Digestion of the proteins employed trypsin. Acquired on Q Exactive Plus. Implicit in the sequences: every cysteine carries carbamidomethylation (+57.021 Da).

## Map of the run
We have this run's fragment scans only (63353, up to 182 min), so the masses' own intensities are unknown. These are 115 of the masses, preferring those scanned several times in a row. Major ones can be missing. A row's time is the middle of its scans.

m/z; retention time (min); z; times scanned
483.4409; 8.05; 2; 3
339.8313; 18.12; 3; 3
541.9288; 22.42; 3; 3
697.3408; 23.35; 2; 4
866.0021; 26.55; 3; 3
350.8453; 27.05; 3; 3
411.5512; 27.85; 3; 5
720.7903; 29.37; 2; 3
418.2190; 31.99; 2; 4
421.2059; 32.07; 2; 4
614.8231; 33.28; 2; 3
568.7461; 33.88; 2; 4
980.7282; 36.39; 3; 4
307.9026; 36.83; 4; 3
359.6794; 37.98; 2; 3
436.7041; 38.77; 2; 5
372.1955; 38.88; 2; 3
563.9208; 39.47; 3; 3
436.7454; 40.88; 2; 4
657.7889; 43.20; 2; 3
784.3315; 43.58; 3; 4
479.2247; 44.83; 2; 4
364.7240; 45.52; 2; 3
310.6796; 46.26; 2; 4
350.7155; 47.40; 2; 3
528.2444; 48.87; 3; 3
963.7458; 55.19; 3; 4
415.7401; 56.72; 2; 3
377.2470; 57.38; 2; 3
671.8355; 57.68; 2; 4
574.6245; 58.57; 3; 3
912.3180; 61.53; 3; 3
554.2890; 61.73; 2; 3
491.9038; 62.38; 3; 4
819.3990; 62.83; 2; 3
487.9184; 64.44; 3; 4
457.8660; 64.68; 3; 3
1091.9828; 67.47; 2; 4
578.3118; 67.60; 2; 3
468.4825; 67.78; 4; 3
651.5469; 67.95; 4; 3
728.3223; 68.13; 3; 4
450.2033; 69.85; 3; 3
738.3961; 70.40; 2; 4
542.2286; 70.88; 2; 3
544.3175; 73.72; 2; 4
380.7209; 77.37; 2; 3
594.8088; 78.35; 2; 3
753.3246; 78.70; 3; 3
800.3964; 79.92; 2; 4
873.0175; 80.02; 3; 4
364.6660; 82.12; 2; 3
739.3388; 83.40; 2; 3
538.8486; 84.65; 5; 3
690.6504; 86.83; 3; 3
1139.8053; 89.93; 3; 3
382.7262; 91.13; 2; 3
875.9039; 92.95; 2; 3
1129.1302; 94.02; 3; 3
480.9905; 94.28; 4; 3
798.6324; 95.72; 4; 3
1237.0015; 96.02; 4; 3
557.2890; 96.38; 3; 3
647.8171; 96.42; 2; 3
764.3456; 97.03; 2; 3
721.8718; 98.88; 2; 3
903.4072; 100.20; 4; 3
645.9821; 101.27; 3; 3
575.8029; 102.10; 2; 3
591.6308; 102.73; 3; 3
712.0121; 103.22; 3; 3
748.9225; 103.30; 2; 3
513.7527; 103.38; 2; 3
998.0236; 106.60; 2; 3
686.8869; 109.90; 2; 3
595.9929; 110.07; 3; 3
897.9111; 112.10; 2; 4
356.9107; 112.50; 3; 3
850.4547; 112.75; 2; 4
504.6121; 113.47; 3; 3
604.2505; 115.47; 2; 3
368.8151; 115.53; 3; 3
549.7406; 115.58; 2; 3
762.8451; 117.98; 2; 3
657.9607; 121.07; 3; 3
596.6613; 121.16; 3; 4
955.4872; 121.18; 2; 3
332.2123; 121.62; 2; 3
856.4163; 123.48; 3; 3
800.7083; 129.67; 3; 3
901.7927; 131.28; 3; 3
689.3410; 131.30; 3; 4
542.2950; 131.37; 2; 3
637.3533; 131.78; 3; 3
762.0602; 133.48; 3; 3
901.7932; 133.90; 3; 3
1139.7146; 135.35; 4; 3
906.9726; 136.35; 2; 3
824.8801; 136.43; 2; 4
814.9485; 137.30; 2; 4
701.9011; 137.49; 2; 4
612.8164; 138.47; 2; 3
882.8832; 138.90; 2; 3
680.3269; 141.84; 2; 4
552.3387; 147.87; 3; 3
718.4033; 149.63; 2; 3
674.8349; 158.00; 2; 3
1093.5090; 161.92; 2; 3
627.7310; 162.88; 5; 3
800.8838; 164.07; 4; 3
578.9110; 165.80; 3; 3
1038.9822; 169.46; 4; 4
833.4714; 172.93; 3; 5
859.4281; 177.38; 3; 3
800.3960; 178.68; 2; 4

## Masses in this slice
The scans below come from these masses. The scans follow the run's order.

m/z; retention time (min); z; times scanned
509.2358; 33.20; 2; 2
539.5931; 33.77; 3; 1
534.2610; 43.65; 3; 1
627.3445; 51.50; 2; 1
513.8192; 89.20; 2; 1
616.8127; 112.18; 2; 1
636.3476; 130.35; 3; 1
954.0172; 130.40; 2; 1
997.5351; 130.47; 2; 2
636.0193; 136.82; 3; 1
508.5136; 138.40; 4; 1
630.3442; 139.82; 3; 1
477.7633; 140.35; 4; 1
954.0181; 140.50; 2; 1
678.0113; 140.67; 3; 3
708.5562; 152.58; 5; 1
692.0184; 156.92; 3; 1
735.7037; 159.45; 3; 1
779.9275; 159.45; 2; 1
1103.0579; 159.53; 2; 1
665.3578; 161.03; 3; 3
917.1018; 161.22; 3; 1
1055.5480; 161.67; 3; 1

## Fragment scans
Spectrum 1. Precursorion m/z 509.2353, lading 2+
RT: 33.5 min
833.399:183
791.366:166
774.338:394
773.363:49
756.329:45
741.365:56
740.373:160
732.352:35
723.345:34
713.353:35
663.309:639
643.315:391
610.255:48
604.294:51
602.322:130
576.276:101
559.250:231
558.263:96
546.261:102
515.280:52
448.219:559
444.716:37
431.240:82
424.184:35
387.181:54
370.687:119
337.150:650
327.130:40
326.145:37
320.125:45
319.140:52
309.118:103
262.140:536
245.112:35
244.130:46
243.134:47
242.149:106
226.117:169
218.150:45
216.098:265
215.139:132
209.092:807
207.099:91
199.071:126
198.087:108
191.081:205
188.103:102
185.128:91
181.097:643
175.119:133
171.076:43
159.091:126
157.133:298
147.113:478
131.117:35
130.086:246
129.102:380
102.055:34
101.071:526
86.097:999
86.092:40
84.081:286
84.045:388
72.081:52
Sequence: EPQSQWDK 99%
Identified fragments:
147.11	y1 +K
262.14	y2 +D
448.22	y3 +W
576.28	y4 +Q
663.31	y5 +S
791.37	y6 +Q
444.72	y7 2+ +P
756.33	b6
129.10	y1-H2O
130.09	y1-NH3
244.13	y2-H2O
245.11	y2-NH3
558.26	y4-H2O
559.25	y4-NH3
773.36	y6-H2O
774.34	y6-NH3
387.18	y6-H2O 2+
209.09	b2-H2O
337.15	b3-H2O
424.18	b4-H2O
102.06	a1
188.10	int. QS-CO
198.09	int. QS-H2O
216.10	int. QS
226.12	int. PQ
84.05	imm E-H2O
84.08	imm K-NH3
101.07	imm Q
159.09	imm W

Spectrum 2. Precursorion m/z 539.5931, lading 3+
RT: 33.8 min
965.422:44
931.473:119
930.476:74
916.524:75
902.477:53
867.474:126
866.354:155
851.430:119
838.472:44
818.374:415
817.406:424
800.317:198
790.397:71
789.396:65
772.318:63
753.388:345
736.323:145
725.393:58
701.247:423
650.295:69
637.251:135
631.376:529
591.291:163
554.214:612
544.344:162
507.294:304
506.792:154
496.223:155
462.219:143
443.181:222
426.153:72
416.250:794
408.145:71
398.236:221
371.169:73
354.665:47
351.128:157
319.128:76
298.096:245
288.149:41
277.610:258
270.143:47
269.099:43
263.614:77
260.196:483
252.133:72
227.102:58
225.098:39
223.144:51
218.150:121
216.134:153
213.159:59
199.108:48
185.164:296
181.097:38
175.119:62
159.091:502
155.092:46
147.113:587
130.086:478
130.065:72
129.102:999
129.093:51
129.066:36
Sequence: HCQQM[+15.9949]VWSKPTAK 99%
Identified fragments:
147.11	y1 +K
218.15	y2 +A
416.25	y4 +PT
544.34	y5 +K
631.38	y6 +S
916.52	y8 +VW
298.10	b2 +HC
426.15	b3 +Q
554.21	b4 +Q
277.61	b4 2+
701.25	b5 +M[+15.9949]
351.13	b5 2+
800.32	b6 +V
129.10	y1-H2O
130.09	y1-NH3
398.24	y4-H2O
408.15	b3-H2O
269.10	b4-NH3 2+
637.25	b5-CH4SO
736.32	b6-CH4SO
772.32	a6
181.10	int. PT-H2O
199.11	int. PT
216.13	int. SK
252.13	int. PTA-H2O
270.14	int. PTA
159.09	imm W

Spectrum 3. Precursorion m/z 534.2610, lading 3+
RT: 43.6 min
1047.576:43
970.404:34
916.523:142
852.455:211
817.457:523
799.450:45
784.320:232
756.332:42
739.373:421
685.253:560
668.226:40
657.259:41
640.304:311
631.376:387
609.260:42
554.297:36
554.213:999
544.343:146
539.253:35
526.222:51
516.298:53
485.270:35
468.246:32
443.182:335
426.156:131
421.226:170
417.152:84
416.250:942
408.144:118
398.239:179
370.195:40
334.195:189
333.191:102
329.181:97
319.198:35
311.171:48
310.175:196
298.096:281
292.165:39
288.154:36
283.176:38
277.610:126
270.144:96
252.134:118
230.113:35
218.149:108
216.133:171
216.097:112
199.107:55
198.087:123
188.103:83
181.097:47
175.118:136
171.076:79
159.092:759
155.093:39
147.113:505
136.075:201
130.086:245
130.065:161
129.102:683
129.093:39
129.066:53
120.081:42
Against scan 2, this peptide measures about 16.00 Da lighter. The peaks in common include that scan's b4, b4 2+, y1, y2, y4, y5, y6 and y8. Shifted by that mass: that scan's b5 to 685.25, b6 to 784.32.
Sequence: HCQQMVWSKPTAK 99%
Identified fragments:
147.11	y1 +K
218.15	y2 +A
319.20	y3 +T
416.25	y4 +P
544.34	y5 +K
631.38	y6 +S
817.46	y7 +W
916.52	y8 +V
298.10	b2 +HC
426.16	b3 +Q
554.21	b4 +Q
277.61	b4 2+
685.25	b5 +M
784.32	b6 +V
970.40	b7 +W
129.10	y1-H2O
130.09	y1-NH3
398.24	y4-H2O
799.45	y7-H2O
408.14	b3-H2O
668.23	b5-NH3
526.22	a4
657.26	a5
756.33	a6
181.10	int. PT-H2O
199.11	int. PT
216.13	int. SK
252.13	int. PTA-H2O
270.14	int. PTA
417.15	int. CQQ
159.09	imm W

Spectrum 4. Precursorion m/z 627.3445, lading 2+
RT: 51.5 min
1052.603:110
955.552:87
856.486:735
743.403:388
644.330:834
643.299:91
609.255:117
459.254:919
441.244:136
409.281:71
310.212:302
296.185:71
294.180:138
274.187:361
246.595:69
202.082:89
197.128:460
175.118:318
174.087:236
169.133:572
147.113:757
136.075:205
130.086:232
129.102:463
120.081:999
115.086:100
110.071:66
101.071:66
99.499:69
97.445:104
Sequence: NSPVLVGQPGTGK 99%
Identified fragments:
147.11	y1 +K
459.25	y5
644.33	y7 +GQ
743.40	y8 +V
856.49	y9 +L
955.55	y10 +V
1052.60	y11 +P
202.08	b2 +NS
129.10	y1-H2O
130.09	y1-NH3
441.24	y5-H2O
174.09	a2
169.13	int. PV-CO
197.13	int. PV
310.21	int. PVL
409.28	int. PVLV
101.07	imm Q

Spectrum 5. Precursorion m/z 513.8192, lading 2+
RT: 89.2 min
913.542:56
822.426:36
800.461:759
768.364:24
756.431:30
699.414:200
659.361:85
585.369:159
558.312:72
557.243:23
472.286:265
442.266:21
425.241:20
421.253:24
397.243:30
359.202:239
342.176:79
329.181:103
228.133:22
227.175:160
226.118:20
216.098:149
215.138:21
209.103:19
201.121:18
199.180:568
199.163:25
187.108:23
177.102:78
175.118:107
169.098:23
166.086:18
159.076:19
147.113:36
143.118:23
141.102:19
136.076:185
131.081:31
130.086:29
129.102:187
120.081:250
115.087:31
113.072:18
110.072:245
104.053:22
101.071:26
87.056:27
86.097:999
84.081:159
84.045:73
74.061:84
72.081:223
Sequence: IITNILPSR 99%
Identified fragments:
175.12	y1 +R
359.20	y3 +PS
472.29	y4 +L
585.37	y5 +I
699.41	y6 +N
800.46	y7 +T
913.54	y8 +I
227.18	b2 +II
442.27	b4 +TN
342.18	y3-NH3
228.13	y4-NH3 2+
425.24	b4-NH3
199.18	a2
215.14	int. IT
216.10	int. TN
329.18	int. ITN
74.06	imm T
86.10	imm L/I
87.06	imm N

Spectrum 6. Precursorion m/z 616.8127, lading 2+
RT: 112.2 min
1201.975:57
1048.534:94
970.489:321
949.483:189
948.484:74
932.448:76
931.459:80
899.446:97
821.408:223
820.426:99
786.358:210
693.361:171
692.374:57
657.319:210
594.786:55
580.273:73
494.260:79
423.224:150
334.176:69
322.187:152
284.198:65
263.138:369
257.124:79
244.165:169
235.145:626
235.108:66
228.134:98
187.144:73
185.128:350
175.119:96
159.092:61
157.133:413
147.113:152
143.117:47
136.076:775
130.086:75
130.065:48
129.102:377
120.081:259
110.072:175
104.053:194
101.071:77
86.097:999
Sequence: VYALEYAFEK 99%
Identified fragments:
147.11	y1 +K
423.22	y3 +FE
494.26	y4 +A
657.32	y5 +Y
786.36	y6 +E
899.45	y7 +L
970.49	y8 +A
263.14	b2 +VY
334.18	b3 +A
129.10	y1-H2O
130.09	y1-NH3
235.15	a2
157.13	int. AL-CO
185.13	int. AL
235.11	int. YA
86.10	imm L/I
120.08	imm F
136.08	imm Y

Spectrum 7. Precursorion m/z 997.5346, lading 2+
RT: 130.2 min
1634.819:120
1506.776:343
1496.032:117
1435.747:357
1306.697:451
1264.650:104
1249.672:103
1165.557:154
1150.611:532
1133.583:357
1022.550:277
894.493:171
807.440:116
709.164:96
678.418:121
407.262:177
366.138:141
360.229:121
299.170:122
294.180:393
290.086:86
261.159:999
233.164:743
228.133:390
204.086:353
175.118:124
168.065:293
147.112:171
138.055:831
Sequence: FLVQAEGVQQSEATVLFK 99%
Identified fragments:
147.11	y1 +K
294.18	y2 +F
407.26	y3 +L
678.42	y6 +ATV
894.49	y8 +SE
1022.55	y9 +Q
1150.61	y10 +Q
1249.67	y11 +V
1306.70	y12 +G
1435.75	y13 +E
1506.78	y14 +A
1634.82	y15 +Q
261.16	b2 +FL
360.23	b3 +V
1133.58	y10-NH3
233.16	a2
228.13	int. VQ
299.17	int. VQA

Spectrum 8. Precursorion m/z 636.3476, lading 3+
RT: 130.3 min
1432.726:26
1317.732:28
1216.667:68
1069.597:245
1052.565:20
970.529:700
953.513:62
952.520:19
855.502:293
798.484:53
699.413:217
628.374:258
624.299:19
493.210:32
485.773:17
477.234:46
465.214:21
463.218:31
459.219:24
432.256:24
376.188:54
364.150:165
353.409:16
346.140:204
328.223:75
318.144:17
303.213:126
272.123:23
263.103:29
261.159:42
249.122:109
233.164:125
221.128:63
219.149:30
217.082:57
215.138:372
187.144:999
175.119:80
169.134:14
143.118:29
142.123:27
Sequence: TILFDTFVN[+0.9840]GVAPVEKR 99%
Identified fragments:
175.12	y1 +R
303.21	y2 +K
432.26	y3 +E
628.37	y5 +PV
699.41	y6 +A
798.48	y7 +V
855.50	y8 +G
970.53	y9 +N[+0.9840]
485.77	y9 2+
1069.60	y10 +V
1216.67	y11 +F
1432.73	y13 +DT
215.14	b2 +TI
328.22	b3 +L
952.52	y9-H2O
953.51	y9-NH3
1052.57	y10-NH3
187.14	a2
217.08	int. DT
221.13	int. TF-CO
233.16	int. LF-CO
249.12	int. TF
261.16	int. LF
263.10	int. FD
272.12	int. VN[+0.9840]G
346.14	int. FDT-H2O
364.15	int. FDT
376.19	int. LFD
463.22	int. DTFV
477.23	int. LFDT

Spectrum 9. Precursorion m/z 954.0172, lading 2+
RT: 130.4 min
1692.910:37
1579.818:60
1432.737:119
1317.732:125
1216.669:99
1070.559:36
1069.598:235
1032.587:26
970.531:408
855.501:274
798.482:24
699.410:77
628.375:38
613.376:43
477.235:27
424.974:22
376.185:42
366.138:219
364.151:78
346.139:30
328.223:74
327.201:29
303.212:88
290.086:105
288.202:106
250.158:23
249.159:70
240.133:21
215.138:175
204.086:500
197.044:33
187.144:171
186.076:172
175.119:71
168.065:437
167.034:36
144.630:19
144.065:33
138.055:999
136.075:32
Same neutral mass as scan 8, at another charge and at about the same time. Shared peaks include that scan's y5, y6, y7, y8, y9, y10, y11 and y13.
Sequence: TILFDTFVN[+0.9840]GVAPVEKR 99%
Identified fragments:
175.12	y1 +R
303.21	y2 +K
628.38	y5 +PVE
699.41	y6 +A
798.48	y7 +V
855.50	y8 +G
970.53	y9 +N[+0.9840]
1069.60	y10 +V
1216.67	y11 +F
1317.73	y12 +T
1432.74	y13 +D
1579.82	y14 +F
1692.91	y15 +L
215.14	b2 +TI
328.22	b3 +L
187.14	a2
346.14	int. FDT-H2O
364.15	int. FDT
376.19	int. LFD
477.24	int. LFDT

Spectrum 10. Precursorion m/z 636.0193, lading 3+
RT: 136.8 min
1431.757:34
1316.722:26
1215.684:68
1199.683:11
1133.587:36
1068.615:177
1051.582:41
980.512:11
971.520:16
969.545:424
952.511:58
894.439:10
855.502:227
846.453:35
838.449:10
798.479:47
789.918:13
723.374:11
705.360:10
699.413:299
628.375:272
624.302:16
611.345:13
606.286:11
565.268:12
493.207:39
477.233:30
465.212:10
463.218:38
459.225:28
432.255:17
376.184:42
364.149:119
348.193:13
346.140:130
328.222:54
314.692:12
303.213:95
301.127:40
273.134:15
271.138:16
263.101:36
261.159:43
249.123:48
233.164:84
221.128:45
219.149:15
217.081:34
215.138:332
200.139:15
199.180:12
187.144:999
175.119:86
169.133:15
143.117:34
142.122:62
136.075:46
Compared with scan 9, this peptide measures about 0.98 Da lighter. The peaks in common include scan 9's b2, b3, y1, y2, y5, y6, y7 and y8. Moved by the same mass: scan 9's y9 to 969.55, y10 to 1068.62, y11 to 1215.68, y12 to 1316.72, y13 to 1431.76.
Sequence: TILFDTFVNGVAPVEKR 99%
Identified fragments:
175.12	y1 +R
303.21	y2 +K
432.26	y3 +E
628.38	y5 +PV
314.69	y5 2+
699.41	y6 +A
798.48	y7 +V
855.50	y8 +G
969.55	y9 +N
1068.62	y10 +V
1215.68	y11 +F
1316.72	y12 +T
1431.76	y13 +D
789.92	y14 2+ +F
846.45	y15 2+ +L
215.14	b2 +TI
328.22	b3 +L
611.35	y5-NH3
952.51	y9-NH3
1051.58	y10-NH3
187.14	a2
217.08	int. DT
221.13	int. TF-CO
233.16	int. LF-CO
249.12	int. TF
261.16	int. LF
263.10	int. FD
271.14	int. VNG
346.14	int. FDT-H2O
348.19	int. TFV
364.15	int. FDT
376.18	int. LFD
463.22	int. DTFV
477.23	int. LFDT

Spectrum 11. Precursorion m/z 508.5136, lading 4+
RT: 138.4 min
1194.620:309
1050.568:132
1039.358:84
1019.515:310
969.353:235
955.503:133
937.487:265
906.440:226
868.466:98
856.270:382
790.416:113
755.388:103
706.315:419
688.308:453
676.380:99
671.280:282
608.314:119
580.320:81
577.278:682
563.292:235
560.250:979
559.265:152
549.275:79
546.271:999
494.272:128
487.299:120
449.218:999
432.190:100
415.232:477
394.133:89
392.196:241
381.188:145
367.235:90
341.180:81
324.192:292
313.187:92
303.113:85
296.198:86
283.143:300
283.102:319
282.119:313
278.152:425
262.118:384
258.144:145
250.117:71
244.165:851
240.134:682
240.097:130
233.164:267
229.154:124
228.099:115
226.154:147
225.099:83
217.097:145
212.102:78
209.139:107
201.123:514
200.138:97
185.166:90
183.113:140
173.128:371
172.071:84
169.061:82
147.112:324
Sequence: GSIFNLGSHVLSLEQGNMK 99%
Identified fragments:
147.11	y1 +K
278.15	y2 +M
392.20	y3 +N
449.22	y4 +G
577.28	y5 +Q
706.32	y6 +E
906.44	y8 +SL
1019.52	y9 +L
258.14	b3 +GSI
432.19	y4-NH3
560.25	y5-NH3
688.31	y6-H2O
240.13	b3-H2O
1194.62	b12-H2O
282.12	int. GSH
303.11	int. GNM
381.19	int. GSHV

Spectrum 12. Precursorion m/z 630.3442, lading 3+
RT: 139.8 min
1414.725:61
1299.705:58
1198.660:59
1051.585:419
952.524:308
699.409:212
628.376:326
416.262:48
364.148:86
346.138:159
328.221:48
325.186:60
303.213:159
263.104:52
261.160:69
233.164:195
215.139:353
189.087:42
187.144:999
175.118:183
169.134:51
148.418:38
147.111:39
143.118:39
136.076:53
Relative to scan 10, the neutral mass is about 17.03 Da lighter. The peaks in common include scan 10's b2, b3, y1, y2, y5 and y6. Moved by the same mass: that scan's y9 to 952.52, y10 to 1051.59, y11 to 1198.66, y12 to 1299.71, y13 to 1414.73.
Sequence: TILFDTFVN[-17.0265]GVAPVEKR 70%
Identified fragments:
175.12	y1 +R
303.21	y2 +K
628.38	y5 +PVE
699.41	y6 +A
952.52	y9 +N[-17.0265]GV
1051.59	y10 +V
1198.66	y11 +F
1299.71	y12 +T
1414.73	y13 +D
215.14	b2 +TI
328.22	b3 +L
187.14	a2
233.16	int. LF-CO
261.16	int. LF
263.10	int. FD
325.19	int. GVAP
346.14	int. FDT-H2O
364.15	int. FDT

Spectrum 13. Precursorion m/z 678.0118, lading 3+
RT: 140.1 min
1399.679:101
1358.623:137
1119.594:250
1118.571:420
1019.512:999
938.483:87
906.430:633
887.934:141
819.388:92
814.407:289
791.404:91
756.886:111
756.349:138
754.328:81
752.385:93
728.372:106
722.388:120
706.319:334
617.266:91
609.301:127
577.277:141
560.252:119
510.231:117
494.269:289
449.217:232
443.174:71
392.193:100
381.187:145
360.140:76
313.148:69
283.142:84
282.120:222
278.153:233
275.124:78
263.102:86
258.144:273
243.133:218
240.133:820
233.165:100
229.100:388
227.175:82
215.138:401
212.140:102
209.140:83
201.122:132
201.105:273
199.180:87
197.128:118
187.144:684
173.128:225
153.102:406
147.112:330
Relative to scan 11, the neutral mass is about 0.99 Da heavier. Shared peaks include scan 11's y1, y2, y3, y4, y5, y6, y8 and y9.
Sequence: GSIFN[+0.9840]LGSHVLSLEQGNMK 98%
Identified fragments:
147.11	y1 +K
278.15	y2 +M
392.19	y3 +N
449.22	y4 +G
577.28	y5 +Q
706.32	y6 +E
819.39	y7 +L
906.43	y8 +S
1019.51	y9 +L
1118.57	y10 +V
1399.68	y13 +GSH
756.89	y14 2+ +L
814.41	y15 2+ +N[+0.9840]
887.93	y16 2+ +F
258.14	b3 +GSI
728.37	b14 2+
560.25	y5-NH3
240.13	b3-H2O
173.13	int. SI-CO
201.12	int. SI
215.14	int. LE-CO
243.13	int. LE
263.10	int. FN[+0.9840]
282.12	int. GSH
381.19	int. GSHV

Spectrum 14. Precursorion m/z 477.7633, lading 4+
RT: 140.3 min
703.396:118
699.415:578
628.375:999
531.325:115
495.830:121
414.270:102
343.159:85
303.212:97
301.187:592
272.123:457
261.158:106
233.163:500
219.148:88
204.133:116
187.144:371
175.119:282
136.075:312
Sequence: TILFDTFVN[+0.9840]GVAPVEKR isolated at M+1 85%
Identified fragments:
175.12	y1 +R
303.21	y2 +K
531.33	y4 +VE
628.38	y5 +P
699.42	y6 +A
187.14	a2
233.16	int. LF-CO
261.16	int. LF
272.12	int. VN[+0.9840]G
343.16	int. N[+0.9840]GVA

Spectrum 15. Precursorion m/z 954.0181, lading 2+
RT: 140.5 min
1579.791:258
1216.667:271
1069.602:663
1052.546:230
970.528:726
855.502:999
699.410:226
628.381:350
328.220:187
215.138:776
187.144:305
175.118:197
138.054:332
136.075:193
The same neutral mass as scan 8, in a different charge state, but 10 min later. Shared peaks include scan 8's b3, y1, y5, y6, y8, y9, y10 and y11.
Sequence: TILFDTFVN[+0.9840]GVAPVEKR 99%
Identified fragments:
175.12	y1 +R
628.38	y5
699.41	y6 +A
855.50	y8 +GV
970.53	y9 +N[+0.9840]
1069.60	y10 +V
1216.67	y11 +F
1579.79	y14 +FDT
215.14	b2 +TI
328.22	b3 +L
1052.55	b9
187.14	a2

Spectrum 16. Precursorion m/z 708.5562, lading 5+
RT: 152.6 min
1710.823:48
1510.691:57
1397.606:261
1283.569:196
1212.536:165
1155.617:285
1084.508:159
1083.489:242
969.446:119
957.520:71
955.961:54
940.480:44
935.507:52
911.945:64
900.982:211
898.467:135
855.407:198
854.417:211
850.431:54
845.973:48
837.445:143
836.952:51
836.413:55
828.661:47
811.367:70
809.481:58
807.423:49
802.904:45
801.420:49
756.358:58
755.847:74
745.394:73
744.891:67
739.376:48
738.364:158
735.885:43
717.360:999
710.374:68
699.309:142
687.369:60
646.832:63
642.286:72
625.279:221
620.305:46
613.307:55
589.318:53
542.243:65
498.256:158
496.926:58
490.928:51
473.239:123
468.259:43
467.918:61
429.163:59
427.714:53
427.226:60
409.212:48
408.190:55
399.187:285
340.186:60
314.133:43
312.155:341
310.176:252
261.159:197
Sequence: DIPVDSPELKEVLGHSIAQLNAENDHPFYYK 90%
Identified fragments:
310.18	y2 +YK
473.24	y3 +Y
620.31	y4 +F
717.36	y5 +P
854.42	y6 +H
427.71	y6 2+
969.45	y7 +D
1083.49	y8 +N
542.24	y8 2+
1212.54	y9 +E
1283.57	y10 +A
642.29	y10 2+
1397.61	y11 +N
699.31	y11 2+
1510.69	y12 +L
755.85	y12 2+
855.41	y14 2+ +AQ
911.95	y15 2+ +I
811.37	y13-NH3 2+
850.43	b16-NH3 2+
1155.62	b22-NH3 2+
312.16	int. PVD
314.13	int. SPE
340.19	int. PEL
399.19	int. PVDS
408.19	int. PFY
427.23	int. AQLN
429.16	int. DSPE
625.28	int. PVDSPE

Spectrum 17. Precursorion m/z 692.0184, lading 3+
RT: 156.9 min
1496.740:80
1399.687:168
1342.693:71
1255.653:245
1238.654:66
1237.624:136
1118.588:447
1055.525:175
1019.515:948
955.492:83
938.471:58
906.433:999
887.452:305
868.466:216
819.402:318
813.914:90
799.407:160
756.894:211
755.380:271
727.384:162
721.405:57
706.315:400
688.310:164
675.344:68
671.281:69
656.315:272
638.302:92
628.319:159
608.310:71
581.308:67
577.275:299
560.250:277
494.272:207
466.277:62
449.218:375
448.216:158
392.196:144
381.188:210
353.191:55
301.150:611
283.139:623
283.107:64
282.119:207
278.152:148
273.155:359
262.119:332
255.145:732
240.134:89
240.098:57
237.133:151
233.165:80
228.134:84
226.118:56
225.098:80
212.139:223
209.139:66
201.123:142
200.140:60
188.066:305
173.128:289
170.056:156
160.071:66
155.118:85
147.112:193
Against scan 11, the neutral mass is about 43.01 Da heavier. The peaks in common include that scan's y1, y2, y3, y4, y5, y6, y8 and y9. Moved by the same mass: that scan's b3 to 301.15.
Sequence: [+43.0058]-GSIFNLGSHVLSLEQGNMK 90%
Identified fragments:
147.11	y1 +K
278.15	y2 +M
392.20	y3 +N
449.22	y4 +G
577.28	y5 +Q
706.32	y6 +E
906.43	y8 +SL
1019.52	y9 +L
1118.59	y10 +V
1399.69	y13 +GSH
756.89	y14 2+ +L
813.91	y15 2+ +N
887.45	y16 2+ +F
188.07	b2 +[+43.0058]-GS
301.15	b3 +I
448.22	b4 +F
675.34	b6 +NL
819.40	b8 +GS
1055.53	b10 +HV
1255.65	b12 +LS
628.32	b12 2+
560.25	y5-NH3
688.31	y6-H2O
170.06	b2-H2O
283.14	b3-H2O
1237.62	b12-H2O
160.07	a2
273.16	a3
173.13	int. SI-CO
200.14	int. NL-CO
201.12	int. SI
209.14	int. HV-CO
225.10	int. SH
228.13	int. NL
237.13	int. HV
262.12	int. FN
282.12	int. GSH
381.19	int. GSHV

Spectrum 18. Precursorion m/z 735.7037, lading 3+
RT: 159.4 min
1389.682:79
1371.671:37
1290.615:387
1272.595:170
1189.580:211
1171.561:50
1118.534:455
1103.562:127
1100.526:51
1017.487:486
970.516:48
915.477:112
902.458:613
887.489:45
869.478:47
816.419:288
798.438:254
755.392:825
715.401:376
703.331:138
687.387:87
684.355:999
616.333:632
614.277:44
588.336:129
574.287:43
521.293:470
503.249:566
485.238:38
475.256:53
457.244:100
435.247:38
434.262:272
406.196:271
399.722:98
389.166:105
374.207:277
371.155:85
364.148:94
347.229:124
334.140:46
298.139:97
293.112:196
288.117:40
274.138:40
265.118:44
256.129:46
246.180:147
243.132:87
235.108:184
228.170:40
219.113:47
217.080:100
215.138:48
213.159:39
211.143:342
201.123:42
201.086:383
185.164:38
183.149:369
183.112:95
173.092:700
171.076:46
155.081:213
Sequence: AEPLYELVTATDFAYSSTVK 99%
Identified fragments:
246.18	y2 +VK
347.23	y3 +T
434.26	y4 +S
521.29	y5 +S
684.36	y6 +Y
755.39	y7 +A
902.46	y8 +F
1017.49	y9 +D
1118.53	y10 +T
1189.58	y11 +A
1290.62	y12 +T
1389.68	y13 +V
201.09	b2 +AE
298.14	b3 +P
574.29	b5 +LY
703.33	b6 +E
816.42	b7 +L
915.48	b8 +V
228.17	y2-H2O
1100.53	y10-H2O
1171.56	y11-H2O
1272.60	y12-H2O
1371.67	y13-H2O
173.09	a2
887.49	a8
183.11	int. VT-H2O
183.15	int. PL-CO
185.16	int. LV-CO
201.12	int. VT
211.14	int. PL
213.16	int. LV
215.14	int. EL-CO
217.08	int. TD
219.11	int. FA
235.11	int. AY
243.13	int. EL
256.13	int. TAT-H2O
265.12	int. YE-CO
274.14	int. TAT
288.12	int. ATD
293.11	int. YE
334.14	int. DFA
364.15	int. TDF
374.21	int. PLY
389.17	int. TATD
406.20	int. LYE
503.25	int. EPLY
616.33	int. PLYEL
715.40	int. PLYELV

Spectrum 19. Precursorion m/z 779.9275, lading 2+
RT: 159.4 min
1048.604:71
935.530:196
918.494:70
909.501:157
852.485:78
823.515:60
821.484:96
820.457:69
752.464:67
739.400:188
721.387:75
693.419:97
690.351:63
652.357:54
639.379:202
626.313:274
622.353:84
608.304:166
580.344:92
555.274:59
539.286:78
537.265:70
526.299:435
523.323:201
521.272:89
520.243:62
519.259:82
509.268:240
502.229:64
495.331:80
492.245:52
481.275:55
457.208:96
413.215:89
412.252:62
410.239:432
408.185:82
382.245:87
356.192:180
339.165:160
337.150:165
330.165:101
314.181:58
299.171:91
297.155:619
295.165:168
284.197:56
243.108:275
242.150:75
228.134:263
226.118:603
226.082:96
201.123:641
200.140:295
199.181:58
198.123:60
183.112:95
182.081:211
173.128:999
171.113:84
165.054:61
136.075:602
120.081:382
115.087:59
Sequence: SLEPQALLGLQNLY 99%
Identified fragments:
182.08	y1 +Y
295.17	y2 +L
537.27	y4 +QN
820.46	y7 +LGL
201.12	b2 +SL
330.17	b3 +E
555.27	b5 +PQ
626.31	b6 +A
739.40	b7 +L
852.49	b8 +L
909.50	b9 +G
519.26	y4-H2O
520.24	y4-NH3
690.35	y6-NH3
183.11	b2-H2O
608.30	b6-H2O
721.39	b7-H2O
173.13	a2
284.20	int. LLG
297.16	int. PQA
299.17	int. GLQ
356.19	int. LQN
410.24	int. PQAL
412.25	int. LGLQ
413.22	int. GLQN
523.32	int. PQALL
580.34	int. PQALLG
136.08	imm Y

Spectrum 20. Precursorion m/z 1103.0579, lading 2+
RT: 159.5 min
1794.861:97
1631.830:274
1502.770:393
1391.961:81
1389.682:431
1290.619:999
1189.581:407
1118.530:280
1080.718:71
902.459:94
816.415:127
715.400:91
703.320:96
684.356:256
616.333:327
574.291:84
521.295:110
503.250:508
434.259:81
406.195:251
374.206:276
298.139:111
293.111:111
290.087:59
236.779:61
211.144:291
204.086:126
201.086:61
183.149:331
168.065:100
The same neutral mass as scan 18, in a different charge state and at about the same time. The peaks in common include scan 18's y4, y5, y6, y8, y10, y11, y12 and y13.
Sequence: AEPLYELVTATDFAYSSTVK 90%
Identified fragments:
434.26	y4
521.30	y5 +S
684.36	y6 +Y
902.46	y8 +FA
1118.53	y10 +TD
1189.58	y11 +A
1290.62	y12 +T
1389.68	y13 +V
1502.77	y14 +L
1631.83	y15 +E
1794.86	y16 +Y
201.09	b2 +AE
298.14	b3 +P
574.29	b5 +LY
703.32	b6 +E
816.42	b7 +L
183.15	int. PL-CO
211.14	int. PL
293.11	int. YE
374.21	int. PLY
406.20	int. LYE
503.25	int. EPLY
616.33	int. PLYEL
715.40	int. PLYELV

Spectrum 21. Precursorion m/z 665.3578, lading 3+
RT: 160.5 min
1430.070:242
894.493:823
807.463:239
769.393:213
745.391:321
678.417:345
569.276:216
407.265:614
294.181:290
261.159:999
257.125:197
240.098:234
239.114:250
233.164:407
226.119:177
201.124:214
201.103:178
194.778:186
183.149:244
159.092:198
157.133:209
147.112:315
The same neutral mass as scan 7, at another charge, but 30 min later. Shared peaks include that scan's b2, y1, y2, y3, y6 and y8.
Sequence: FLVQAEGVQQSEATVLFK 90%
Identified fragments:
147.11	y1 +K
294.18	y2 +F
407.27	y3 +L
678.42	y6 +ATV
807.46	y7 +E
894.49	y8 +S
261.16	b2 +FL
745.39	b7
233.16	a2
201.12	int. TV
257.13	int. QQ

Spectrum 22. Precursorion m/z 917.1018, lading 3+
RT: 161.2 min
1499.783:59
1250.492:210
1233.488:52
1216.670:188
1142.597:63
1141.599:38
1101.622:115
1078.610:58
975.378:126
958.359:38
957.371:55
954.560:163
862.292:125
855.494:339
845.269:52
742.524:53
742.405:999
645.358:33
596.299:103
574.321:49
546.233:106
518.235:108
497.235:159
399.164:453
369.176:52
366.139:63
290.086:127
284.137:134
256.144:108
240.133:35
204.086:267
Sequence: SEGDCQNAIFQPWDFVIPAAEQVK 90%
Identified fragments:
574.32	y5
645.36	y6 +A
742.41	y7 +P
855.49	y8 +I
954.56	y9 +V
1101.62	y10 +F
1216.67	y11 +D
1499.78	y13 +PW
862.29	b8
975.38	b9 +I
1250.49	b11 +FQ
845.27	b8-NH3
957.37	b9-H2O
958.36	b9-NH3
1233.49	b11-NH3
240.13	int. PAA
256.14	int. PW-CO
284.14	int. PW
369.18	int. PAAE
399.16	int. PWD
497.24	int. PAAEQ
546.23	int. PWDF
596.30	int. PAAEQV

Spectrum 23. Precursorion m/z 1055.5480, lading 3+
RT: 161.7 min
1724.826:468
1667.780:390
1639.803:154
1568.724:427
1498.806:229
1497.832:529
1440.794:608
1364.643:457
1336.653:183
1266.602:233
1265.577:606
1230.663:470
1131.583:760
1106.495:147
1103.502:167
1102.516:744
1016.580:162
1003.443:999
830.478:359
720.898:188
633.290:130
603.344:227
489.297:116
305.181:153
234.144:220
Sequence: NPREDYLDVYVFGVGPLVDSVNINALASK 99%
Identified fragments:
234.14	y2 +SK
305.18	y3 +A
489.30	y5 +AL
603.34	y6 +N
830.48	y8 +NI
1016.58	y10 +SV
1131.58	y11 +D
1230.66	y12 +V
1440.79	y14 +PL
720.90	y14 2+
1497.83	y15 +G
1003.44	b8
1102.52	b9 +V
1265.58	b10 +Y
633.29	b10 2+
1364.64	b11 +V
1568.72	b13 +FG
1667.78	b14 +V
1724.83	b15 +G
1336.65	a11
1639.80	a14

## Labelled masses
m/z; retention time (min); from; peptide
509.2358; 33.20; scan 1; EPQSQWDK
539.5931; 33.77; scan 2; HCQQM[+15.9949]VWSKPTAK
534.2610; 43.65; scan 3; HCQQMVWSKPTAK
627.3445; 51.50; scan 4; NSPVLVGQPGTGK
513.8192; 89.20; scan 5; IITNILPSR
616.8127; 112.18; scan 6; VYALEYAFEK
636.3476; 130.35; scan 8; TILFDTFVN[+0.9840]GVAPVEKR
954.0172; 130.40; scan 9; TILFDTFVN[+0.9840]GVAPVEKR
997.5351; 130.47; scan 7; FLVQAEGVQQSEATVLFK
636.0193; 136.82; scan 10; TILFDTFVNGVAPVEKR
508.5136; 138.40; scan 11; GSIFNLGSHVLSLEQGNMK
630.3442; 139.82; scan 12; TILFDTFVN[-17.0265]GVAPVEKR (uncertain)
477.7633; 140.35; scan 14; TILFDTFVN[+0.9840]GVAPVEKR isolated at M+1
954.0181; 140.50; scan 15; TILFDTFVN[+0.9840]GVAPVEKR
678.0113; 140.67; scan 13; GSIFN[+0.9840]LGSHVLSLEQGNMK
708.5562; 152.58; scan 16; DIPVDSPELKEVLGHSIAQLNAENDHPFYYK
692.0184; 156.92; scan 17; [+43.0058]-GSIFNLGSHVLSLEQGNMK
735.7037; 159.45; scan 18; AEPLYELVTATDFAYSSTVK
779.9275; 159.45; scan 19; SLEPQALLGLQNLY
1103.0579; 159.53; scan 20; AEPLYELVTATDFAYSSTVK
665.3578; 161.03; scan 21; FLVQAEGVQQSEATVLFK
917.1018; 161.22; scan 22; SEGDCQNAIFQPWDFVIPAAEQVK
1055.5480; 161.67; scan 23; NPREDYLDVYVFGVGPLVDSVNINALASK